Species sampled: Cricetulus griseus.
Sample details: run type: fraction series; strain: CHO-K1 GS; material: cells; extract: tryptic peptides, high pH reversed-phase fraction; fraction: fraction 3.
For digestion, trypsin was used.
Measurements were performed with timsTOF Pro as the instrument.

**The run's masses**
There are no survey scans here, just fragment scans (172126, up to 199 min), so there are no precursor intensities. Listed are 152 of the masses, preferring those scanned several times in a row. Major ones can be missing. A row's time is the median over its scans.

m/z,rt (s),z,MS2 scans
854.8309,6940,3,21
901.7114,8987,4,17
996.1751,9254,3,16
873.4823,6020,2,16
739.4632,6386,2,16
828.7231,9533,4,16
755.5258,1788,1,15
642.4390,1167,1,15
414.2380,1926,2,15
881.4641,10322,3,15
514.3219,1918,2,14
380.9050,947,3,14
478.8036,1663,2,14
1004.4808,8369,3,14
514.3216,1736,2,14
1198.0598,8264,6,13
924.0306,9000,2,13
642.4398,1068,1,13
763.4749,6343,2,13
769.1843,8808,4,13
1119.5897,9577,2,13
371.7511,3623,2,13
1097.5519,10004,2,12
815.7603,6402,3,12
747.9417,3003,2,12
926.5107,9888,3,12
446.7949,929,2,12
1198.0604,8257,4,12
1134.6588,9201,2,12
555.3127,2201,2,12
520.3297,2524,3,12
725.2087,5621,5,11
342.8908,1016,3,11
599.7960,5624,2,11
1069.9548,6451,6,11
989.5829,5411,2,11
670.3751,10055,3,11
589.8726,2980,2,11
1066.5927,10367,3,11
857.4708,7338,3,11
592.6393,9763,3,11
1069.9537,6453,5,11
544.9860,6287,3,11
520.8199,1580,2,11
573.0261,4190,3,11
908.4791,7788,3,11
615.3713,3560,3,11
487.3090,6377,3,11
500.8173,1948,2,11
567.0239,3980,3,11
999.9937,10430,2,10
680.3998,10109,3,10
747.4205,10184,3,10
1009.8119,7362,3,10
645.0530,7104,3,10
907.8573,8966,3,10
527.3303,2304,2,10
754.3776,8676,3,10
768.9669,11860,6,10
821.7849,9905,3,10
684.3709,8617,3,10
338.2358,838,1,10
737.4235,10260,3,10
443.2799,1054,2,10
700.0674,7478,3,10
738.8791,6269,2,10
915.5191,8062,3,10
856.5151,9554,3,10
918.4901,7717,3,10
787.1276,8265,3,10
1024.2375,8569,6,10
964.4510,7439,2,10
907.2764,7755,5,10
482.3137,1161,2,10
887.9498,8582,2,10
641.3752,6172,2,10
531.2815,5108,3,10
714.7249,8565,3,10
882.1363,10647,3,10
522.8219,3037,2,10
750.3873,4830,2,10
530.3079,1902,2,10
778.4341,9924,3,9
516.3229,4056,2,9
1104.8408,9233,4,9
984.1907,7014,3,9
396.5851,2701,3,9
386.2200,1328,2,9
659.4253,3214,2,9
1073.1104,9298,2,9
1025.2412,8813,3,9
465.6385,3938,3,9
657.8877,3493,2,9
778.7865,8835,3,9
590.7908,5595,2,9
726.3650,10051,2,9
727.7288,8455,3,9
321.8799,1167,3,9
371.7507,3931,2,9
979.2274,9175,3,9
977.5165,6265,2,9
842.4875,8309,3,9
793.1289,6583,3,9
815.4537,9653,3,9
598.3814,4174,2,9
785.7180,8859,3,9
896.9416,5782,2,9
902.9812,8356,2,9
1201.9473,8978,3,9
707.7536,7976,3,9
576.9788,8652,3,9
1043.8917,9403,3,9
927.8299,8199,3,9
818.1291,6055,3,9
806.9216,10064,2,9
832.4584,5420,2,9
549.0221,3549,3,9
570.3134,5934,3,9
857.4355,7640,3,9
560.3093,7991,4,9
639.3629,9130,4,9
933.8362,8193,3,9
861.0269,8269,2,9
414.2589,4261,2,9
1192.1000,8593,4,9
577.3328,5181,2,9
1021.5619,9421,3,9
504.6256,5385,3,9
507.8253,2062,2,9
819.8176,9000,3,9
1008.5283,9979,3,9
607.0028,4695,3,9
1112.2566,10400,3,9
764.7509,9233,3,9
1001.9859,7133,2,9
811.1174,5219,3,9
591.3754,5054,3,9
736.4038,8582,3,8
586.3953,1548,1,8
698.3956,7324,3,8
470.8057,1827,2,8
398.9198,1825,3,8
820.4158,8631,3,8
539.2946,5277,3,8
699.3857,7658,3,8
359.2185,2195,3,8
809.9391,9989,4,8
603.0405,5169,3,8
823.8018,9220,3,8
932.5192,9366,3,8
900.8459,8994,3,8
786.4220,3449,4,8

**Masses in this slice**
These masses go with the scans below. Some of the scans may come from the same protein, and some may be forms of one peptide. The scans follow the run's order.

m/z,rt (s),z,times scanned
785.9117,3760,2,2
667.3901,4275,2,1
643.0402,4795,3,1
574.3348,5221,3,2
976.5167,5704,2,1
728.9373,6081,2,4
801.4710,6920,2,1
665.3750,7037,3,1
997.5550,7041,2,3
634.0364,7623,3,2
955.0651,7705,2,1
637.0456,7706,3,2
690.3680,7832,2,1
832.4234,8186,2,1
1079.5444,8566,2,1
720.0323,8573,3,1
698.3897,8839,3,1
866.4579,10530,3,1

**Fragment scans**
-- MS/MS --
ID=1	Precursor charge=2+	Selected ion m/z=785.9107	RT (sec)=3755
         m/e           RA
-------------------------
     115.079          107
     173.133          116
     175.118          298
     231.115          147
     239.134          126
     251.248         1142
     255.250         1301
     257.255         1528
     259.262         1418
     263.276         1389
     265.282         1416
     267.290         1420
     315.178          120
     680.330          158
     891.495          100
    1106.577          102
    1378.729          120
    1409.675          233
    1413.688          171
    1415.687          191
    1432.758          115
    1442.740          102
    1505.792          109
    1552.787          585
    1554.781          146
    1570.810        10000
Best match: (+304.21)-C(+57.02)SQISLSQSTR (0.90)
Identified fragments:
y_1: 175.118
y_8: 891.495
y_10: 1106.577
b_3: 680.330
parent: 1570.810

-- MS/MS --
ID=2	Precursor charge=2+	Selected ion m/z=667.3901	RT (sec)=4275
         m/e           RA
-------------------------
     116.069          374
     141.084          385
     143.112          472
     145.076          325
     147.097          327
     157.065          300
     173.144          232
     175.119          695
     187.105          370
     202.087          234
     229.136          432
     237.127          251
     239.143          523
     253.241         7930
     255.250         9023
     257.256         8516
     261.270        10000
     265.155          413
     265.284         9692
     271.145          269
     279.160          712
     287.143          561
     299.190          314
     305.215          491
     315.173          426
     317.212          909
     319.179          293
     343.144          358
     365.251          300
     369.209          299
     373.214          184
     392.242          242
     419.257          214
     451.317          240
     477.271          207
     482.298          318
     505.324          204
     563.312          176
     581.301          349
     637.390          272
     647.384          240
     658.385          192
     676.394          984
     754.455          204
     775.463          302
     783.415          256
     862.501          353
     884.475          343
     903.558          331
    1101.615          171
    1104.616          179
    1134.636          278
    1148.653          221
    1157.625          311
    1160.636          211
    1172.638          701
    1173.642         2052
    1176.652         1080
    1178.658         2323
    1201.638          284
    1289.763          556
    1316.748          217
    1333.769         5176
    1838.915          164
Best match: (+304.21)-NSGLVSVTPR (0.90)
Identified fragments:
y_1: 175.119
y_3: 373.214
y_6: 658.385
b_1: 419.257
b_3: 563.312
b_4: 676.394
b_5: 775.463
b_6: 862.501
parent: 1333.769
tag ion: 305.215

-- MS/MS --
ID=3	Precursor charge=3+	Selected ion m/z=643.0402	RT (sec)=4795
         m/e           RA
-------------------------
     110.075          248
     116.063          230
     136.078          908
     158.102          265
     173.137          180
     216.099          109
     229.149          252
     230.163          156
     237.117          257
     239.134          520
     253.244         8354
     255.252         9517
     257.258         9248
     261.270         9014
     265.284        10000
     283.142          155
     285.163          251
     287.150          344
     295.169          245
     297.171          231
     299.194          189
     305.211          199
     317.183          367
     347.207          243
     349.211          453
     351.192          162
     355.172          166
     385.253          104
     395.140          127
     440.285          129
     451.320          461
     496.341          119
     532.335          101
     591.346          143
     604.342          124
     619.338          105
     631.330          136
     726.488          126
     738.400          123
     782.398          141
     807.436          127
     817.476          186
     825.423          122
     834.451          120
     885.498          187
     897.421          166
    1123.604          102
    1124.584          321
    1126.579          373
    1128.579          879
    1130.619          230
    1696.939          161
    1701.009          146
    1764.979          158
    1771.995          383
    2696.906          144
Best match: (+304.21)-ANEYDFK(+304.21)K(+304.21) (0.90)
Identified fragments:
y_1: 451.320
b_3: 619.338
b_4: 782.398
b_5: 897.421
a_3: 591.346
Y immonium: 136.078

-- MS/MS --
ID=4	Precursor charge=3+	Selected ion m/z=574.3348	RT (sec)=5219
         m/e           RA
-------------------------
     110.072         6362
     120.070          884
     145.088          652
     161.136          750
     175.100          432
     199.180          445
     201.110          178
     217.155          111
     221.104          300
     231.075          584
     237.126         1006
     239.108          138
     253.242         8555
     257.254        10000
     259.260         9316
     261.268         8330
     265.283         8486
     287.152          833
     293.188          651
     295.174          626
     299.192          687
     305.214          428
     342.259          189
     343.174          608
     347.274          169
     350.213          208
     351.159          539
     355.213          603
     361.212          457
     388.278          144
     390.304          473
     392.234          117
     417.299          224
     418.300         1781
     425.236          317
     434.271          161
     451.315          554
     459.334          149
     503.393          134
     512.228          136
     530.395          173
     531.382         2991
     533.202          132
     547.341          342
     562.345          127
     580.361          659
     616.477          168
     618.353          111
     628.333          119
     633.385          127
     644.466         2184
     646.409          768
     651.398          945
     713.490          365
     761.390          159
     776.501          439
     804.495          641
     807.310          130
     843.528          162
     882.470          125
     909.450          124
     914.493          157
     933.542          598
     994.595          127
Best match: (+304.21)-LLLC(+57.02)EHAEK(+304.21) (0.99)
Identified fragments:
y_1: 451.315
y_2: 580.361
y_3: 651.398
b_1: 418.300
b_2: 531.382
b_3: 644.466
b_4: 804.495
b_5: 933.542
y_3-H2O: 633.385
a_1: 390.304
a_3: 616.477
a_4: 776.501
H immonium: 110.072
tag ion: 305.214

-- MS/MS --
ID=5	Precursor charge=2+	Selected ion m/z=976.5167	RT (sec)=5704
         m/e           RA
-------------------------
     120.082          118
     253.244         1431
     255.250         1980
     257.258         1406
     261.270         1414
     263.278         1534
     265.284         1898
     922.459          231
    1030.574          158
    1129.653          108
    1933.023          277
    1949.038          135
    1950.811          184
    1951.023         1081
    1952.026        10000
Best match: (+304.21)-GNESMVFETTTK(+304.21) (0.60); none of these (0.40)
Identified fragments:
y_6: 1030.574
y_7: 1129.653
b_6: 922.459
parent: 1952.026
F immonium: 120.082

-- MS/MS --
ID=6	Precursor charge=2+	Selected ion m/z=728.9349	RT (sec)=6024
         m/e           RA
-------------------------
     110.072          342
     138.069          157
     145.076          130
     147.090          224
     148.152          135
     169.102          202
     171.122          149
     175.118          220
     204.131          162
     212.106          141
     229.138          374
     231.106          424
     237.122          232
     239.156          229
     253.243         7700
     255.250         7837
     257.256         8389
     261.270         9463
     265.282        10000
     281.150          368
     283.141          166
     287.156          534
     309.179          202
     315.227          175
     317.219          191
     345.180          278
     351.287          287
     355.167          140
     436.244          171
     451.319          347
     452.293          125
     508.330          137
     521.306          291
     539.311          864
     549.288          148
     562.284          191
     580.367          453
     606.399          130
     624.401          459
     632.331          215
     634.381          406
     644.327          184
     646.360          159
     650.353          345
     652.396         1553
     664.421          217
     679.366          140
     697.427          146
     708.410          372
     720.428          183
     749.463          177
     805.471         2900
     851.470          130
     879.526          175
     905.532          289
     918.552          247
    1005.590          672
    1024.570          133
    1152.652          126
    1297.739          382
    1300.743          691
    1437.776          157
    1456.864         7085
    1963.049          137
Best match: (+304.21)-FSLPQEK(+304.21) (0.90)
Identified fragments:
y_1: 451.319
y_2: 580.367
y_3: 708.410
y_4: 805.471
y_5: 918.552
y_6: 1005.590
b_2: 539.311
b_3: 652.396
b_4: 749.463
b_2-H2O: 521.306
b_3-H2O: 634.381
a_3: 624.401
parent-NH3++: 720.428
parent: 1456.864

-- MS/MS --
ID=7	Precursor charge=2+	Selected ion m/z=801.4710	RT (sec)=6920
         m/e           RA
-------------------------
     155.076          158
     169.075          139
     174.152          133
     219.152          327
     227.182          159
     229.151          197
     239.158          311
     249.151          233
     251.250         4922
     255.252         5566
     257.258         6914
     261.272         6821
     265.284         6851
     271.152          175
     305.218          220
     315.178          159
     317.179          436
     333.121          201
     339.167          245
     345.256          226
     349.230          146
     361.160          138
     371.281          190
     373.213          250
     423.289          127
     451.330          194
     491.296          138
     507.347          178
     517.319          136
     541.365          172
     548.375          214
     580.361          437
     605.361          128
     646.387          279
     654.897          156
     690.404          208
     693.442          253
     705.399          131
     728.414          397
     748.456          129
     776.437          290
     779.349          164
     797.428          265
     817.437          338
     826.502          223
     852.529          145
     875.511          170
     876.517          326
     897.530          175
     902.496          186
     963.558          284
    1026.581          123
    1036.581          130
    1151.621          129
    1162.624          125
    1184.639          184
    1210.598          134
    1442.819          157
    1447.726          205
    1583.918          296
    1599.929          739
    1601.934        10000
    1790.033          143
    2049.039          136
Best match: (+304.21)-LSAEAVFEK(+304.21) (0.90)
Identified fragments:
y_2: 580.361
y_4: 826.502
y_5: 897.530
y_6: 1026.581
y_8: 1184.639
b_4: 705.399
b_5: 776.437
b_6: 875.511
b_8: 1151.621
a_3: 548.375
parent: 1601.934

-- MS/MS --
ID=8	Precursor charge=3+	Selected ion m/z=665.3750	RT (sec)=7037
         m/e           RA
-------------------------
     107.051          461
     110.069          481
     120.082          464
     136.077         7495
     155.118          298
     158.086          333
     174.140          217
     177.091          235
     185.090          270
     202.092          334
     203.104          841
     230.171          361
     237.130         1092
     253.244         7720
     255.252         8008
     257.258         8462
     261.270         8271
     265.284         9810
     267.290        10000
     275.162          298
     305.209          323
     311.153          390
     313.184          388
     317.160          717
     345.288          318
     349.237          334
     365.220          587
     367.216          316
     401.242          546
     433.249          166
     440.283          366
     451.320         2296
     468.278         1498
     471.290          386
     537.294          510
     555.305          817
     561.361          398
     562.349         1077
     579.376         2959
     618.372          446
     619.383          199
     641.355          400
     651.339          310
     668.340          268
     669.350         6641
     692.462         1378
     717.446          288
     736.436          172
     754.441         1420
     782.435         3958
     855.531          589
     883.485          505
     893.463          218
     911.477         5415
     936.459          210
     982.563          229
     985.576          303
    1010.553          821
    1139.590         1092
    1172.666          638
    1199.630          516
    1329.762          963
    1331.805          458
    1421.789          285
Best match: (+304.21)-YSNLEVEYLQK(+304.21) (0.99)
Identified fragments:
y_1: 451.320
y_2: 579.376
y_3: 692.462
y_4: 855.531
b_1: 468.278
b_2: 555.305
b_3: 669.350
b_4: 782.435
b_5: 911.477
b_6: 1010.553
b_7: 1139.590
y_2-NH3: 562.349
y_9-H2O: 1421.789
b_2-H2O: 537.294
b_3-H2O: 651.339
b_5-H2O: 893.463
a_1: 440.283
a_3: 641.355
a_4: 754.441
a_5: 883.485
Y immonium: 136.077

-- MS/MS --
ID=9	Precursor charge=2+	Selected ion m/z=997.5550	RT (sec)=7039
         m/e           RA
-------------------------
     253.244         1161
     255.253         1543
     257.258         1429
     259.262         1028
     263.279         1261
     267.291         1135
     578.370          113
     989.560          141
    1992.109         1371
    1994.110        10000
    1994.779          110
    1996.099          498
Best match: (+304.21)-YSNLEVEYLQK(+304.21) (0.60); none of these (0.40)
Identified fragments:
parent: 1994.110

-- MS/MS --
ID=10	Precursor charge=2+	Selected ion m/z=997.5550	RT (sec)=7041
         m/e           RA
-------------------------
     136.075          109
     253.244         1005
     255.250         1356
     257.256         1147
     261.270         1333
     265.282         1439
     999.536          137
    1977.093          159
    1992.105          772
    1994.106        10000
Best match: (+304.21)-YSNLEVEYLQK(+304.21) (0.60); none of these (0.40)
Identified fragments:
parent: 1994.106
Y immonium: 136.075

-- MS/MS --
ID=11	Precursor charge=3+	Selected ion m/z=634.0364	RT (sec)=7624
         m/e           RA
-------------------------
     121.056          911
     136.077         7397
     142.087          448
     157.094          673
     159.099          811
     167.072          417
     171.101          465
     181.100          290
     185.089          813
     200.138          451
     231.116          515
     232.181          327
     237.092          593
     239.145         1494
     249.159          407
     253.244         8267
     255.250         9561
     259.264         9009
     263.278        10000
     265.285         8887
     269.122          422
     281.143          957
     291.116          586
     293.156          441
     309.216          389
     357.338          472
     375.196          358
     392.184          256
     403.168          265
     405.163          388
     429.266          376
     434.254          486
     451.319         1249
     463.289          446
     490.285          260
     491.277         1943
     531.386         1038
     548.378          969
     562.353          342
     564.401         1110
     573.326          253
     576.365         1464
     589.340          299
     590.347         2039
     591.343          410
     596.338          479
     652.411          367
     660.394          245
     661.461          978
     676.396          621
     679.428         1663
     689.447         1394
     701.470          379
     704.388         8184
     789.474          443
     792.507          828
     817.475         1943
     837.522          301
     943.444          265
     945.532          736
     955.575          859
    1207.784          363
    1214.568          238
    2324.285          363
Best match: (+304.21)-EGVNIQYLDLK(+304.21) (0.99)
Identified fragments:
y_1: 451.319
y_2: 564.401
y_3: 679.428
y_4: 792.507
y_5: 955.575
b_1: 434.254
b_2: 491.277
b_3: 590.347
b_4: 704.388
b_5: 817.475
b_6: 945.532
a_2: 463.289
a_3: 562.353
a_4: 676.396
a_5: 789.474
Y immonium: 136.077

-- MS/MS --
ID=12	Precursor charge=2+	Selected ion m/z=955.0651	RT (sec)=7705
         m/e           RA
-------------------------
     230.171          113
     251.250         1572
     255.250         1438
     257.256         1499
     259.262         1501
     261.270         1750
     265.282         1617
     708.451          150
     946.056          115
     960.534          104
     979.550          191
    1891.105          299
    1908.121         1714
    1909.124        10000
Best match: (+304.21)-DLLQADQLGSLK(+304.21) (0.60); none of these (0.40)
Identified fragments:
y_4: 708.451
b_6: 960.534
parent-H2O++: 946.056
parent: 1909.124

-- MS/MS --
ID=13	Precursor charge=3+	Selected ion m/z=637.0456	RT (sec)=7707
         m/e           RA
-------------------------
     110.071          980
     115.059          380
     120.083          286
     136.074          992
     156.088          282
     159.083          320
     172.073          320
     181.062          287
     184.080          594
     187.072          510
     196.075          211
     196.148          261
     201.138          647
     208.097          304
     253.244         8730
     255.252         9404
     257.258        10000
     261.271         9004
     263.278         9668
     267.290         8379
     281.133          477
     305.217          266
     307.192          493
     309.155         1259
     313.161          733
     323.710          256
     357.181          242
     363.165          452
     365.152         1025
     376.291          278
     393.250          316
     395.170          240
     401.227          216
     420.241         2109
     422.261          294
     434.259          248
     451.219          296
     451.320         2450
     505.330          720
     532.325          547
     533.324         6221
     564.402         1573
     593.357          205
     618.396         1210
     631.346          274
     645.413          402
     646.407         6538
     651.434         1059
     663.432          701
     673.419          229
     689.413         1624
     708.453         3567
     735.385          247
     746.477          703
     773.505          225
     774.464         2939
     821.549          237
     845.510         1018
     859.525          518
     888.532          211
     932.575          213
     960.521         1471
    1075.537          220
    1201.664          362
Best match: (+304.21)-DLLQADQLGSLK(+304.21) (0.99)
Identified fragments:
y_1: 451.320
y_2: 564.402
y_3: 651.434
y_4: 708.453
y_5: 821.549
b_1: 420.241
b_2: 533.324
b_3: 646.407
b_4: 774.464
b_5: 845.510
b_6: 960.521
b_8: 1201.664
y_6-NH3: 932.575
a_2: 505.330

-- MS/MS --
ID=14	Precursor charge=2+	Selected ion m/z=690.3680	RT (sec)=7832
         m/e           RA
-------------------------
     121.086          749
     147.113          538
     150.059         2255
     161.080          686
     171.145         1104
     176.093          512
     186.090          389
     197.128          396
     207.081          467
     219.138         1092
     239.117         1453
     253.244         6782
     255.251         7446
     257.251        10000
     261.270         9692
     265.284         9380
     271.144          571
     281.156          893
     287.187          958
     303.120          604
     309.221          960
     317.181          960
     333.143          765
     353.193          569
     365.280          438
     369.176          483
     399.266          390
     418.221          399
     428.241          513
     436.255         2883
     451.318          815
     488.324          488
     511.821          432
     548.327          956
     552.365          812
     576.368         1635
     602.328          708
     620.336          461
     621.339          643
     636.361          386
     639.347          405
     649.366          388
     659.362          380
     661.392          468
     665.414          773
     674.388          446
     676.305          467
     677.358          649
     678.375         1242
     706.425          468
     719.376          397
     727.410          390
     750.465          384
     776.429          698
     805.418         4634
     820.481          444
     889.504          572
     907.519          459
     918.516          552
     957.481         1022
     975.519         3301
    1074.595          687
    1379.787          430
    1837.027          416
Best match: (+304.21)-MPSGQLGVVGM (0.99)
Identified fragments:
y_1: 150.059
y_2: 207.081
b_1: 436.255
b_3: 620.336
b_4: 677.358
b_5: 805.418
b_6: 918.516
b_7: 975.519
b_8: 1074.595
b_3-H2O: 602.328
b_4-H2O: 659.362
a_4: 649.366

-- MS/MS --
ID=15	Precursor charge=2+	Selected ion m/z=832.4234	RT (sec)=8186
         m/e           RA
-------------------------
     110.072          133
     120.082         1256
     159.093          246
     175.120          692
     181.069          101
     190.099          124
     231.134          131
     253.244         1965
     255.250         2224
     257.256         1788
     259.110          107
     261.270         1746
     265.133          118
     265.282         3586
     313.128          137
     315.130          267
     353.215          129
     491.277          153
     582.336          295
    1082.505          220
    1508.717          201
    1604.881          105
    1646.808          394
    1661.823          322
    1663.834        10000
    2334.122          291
Best match: (+304.21)-ADQNFSDFLFR (0.70); none of these (0.30)
Identified fragments:
y_1: 175.120
y_4: 582.336
b_2: 491.277
b_7: 1082.505
parent: 1663.834
F immonium: 120.082

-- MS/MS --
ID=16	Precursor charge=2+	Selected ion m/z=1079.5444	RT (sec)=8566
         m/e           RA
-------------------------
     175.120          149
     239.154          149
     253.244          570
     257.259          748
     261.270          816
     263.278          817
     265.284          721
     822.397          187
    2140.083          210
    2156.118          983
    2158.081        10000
Best match: (+304.21)-EC(+57.02)EVPSSLTPADVFFR (0.60); none of these (0.40)
Identified fragments:
y_1: 175.120
b_4: 822.397
parent: 2158.081

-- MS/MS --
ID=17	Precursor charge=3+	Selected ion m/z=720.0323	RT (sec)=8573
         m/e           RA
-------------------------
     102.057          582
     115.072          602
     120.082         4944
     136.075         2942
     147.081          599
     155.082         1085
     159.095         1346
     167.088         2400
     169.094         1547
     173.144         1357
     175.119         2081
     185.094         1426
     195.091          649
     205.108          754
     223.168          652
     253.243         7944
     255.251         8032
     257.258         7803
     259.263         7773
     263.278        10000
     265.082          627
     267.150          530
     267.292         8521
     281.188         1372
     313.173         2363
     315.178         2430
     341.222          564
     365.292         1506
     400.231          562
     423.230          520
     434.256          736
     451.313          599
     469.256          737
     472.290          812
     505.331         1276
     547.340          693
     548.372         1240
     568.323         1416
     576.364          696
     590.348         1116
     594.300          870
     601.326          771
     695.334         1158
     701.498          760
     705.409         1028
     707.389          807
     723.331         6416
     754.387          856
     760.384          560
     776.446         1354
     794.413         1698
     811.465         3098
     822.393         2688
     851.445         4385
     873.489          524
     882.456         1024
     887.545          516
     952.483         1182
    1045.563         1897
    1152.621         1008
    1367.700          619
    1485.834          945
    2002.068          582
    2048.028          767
Best match: (+304.21)-EC(+57.02)EVPSSLTPADVFFR (0.99)
Identified fragments:
y_1: 175.119
y_3: 469.256
y_4: 568.323
y_6: 754.387
y_7: 851.445
y_8: 952.483
b_1: 434.256
b_3: 723.331
b_4: 822.393
a_3: 695.334
F immonium: 120.082

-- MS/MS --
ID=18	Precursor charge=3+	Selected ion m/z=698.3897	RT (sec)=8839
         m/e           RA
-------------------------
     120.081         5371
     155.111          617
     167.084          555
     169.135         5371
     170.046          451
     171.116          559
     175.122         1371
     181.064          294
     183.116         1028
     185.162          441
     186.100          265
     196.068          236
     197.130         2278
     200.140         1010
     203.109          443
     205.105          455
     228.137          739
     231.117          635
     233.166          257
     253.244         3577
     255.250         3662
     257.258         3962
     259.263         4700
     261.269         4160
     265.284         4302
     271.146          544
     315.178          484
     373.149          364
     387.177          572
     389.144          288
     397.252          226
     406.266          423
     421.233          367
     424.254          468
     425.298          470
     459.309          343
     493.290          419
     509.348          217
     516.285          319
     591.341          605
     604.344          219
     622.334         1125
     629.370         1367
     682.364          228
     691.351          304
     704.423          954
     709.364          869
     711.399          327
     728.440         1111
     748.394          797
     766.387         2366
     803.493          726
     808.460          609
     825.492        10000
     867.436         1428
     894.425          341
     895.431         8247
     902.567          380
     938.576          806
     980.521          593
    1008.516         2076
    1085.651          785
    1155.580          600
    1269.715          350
Best match: (+304.21)-TSESGEIFIPVLNINR (0.99)
Identified fragments:
y_1: 175.122
y_4: 516.285
y_5: 629.370
y_6: 728.440
y_7: 825.492
y_8: 938.576
y_9: 1085.651
b_1: 406.266
b_2: 493.290
b_3: 622.334
b_4: 709.364
b_5: 766.387
b_6: 895.431
b_7: 1008.516
b_8: 1155.580
y_7-NH3: 808.460
b_4-H2O: 691.351
a_6: 867.436
a_7: 980.521
internal PV-CO: 169.135
internal PV: 197.130
internal PVLN: 424.254
F immonium: 120.081

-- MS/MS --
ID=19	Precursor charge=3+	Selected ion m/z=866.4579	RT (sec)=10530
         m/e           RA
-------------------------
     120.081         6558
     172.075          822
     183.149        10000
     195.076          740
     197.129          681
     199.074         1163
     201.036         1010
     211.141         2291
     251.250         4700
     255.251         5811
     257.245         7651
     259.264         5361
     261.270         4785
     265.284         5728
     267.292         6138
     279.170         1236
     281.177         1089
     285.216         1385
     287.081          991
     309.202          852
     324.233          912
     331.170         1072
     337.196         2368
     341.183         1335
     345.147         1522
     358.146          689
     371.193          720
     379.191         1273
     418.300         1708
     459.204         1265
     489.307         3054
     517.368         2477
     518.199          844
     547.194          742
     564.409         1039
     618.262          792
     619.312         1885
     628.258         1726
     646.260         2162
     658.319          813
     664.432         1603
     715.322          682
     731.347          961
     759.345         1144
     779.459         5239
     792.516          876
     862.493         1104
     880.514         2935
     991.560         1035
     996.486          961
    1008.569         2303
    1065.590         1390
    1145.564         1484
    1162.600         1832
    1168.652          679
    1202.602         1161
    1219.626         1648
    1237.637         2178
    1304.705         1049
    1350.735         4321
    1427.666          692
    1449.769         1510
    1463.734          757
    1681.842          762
Best match: (+304.21)-IVFDTQGDGILGAGSC(+57.02)GGVPILF (0.99)
Identified fragments:
y_2: 279.170
y_4: 489.307
b_1: 418.300
b_2: 517.368
b_3: 664.432
b_4: 779.459
b_5: 880.514
b_6: 1008.569
b_7: 1065.590
b_9: 1237.637
b_10: 1350.735
b_5-H2O: 862.493
b_8-H2O: 1162.600
b_9-H2O: 1219.626
F immonium: 120.081

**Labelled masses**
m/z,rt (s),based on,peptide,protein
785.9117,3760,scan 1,(+304.21)-C(+57.02)SQISLSQSTR,Prune1
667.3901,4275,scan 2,(+304.21)-NSGLVSVTPR,Nup133
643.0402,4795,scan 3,(+304.21)-ANEYDFK(+304.21)K(+304.21),Nup133
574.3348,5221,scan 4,(+304.21)-LLLC(+57.02)EHAEK(+304.21),Nup133
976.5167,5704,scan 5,(+304.21)-GNESMVFETTTK(+304.21) (uncertain),"Nup133, if the peptide is right"
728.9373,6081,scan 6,(+304.21)-FSLPQEK(+304.21),Nup133
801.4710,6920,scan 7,(+304.21)-LSAEAVFEK(+304.21),Prune1
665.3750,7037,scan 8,(+304.21)-YSNLEVEYLQK(+304.21),Nup133
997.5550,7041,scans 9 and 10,(+304.21)-YSNLEVEYLQK(+304.21) (uncertain),"Nup133, if the peptide is right"
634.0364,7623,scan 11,(+304.21)-EGVNIQYLDLK(+304.21),Nup133
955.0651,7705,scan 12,(+304.21)-DLLQADQLGSLK(+304.21) (uncertain),"Nup133, if the peptide is right"
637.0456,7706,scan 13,(+304.21)-DLLQADQLGSLK(+304.21),Nup133
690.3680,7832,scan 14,(+304.21)-MPSGQLGVVGM,Prune1
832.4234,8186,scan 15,(+304.21)-ADQNFSDFLFR (uncertain),"Nup133, if the peptide is right"
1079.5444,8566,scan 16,(+304.21)-EC(+57.02)EVPSSLTPADVFFR (uncertain),"Nup133, if the peptide is right"
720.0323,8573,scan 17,(+304.21)-EC(+57.02)EVPSSLTPADVFFR,Nup133
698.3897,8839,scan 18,(+304.21)-TSESGEIFIPVLNINR,Prune1
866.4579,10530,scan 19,(+304.21)-IVFDTQGDGILGAGSC(+57.02)GGVPILF,Nup133

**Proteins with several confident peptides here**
- Scans 1, 7, 14 and 18: 4 peptides of Exopolyphosphatase PRUNE1 (Prune1, G3H2Y2). These scans cover residues 45-60, 368-378 and 427-446 of its 452 residues.
- Scans 2, 3, 4, 6, 8, 11, 13, 17 and 19: 9 peptides of Nuclear pore complex protein Nup133 (Nup133, A0A8C2MEZ6). These scans cover residues 335-345, 434-463, 466-475, 637-645, 675-690, 831-841, 1042-1049 and 1123-1134 of its 1155 residues. Scans 5, 9, 10, 12, 15 and 16 may belong here too.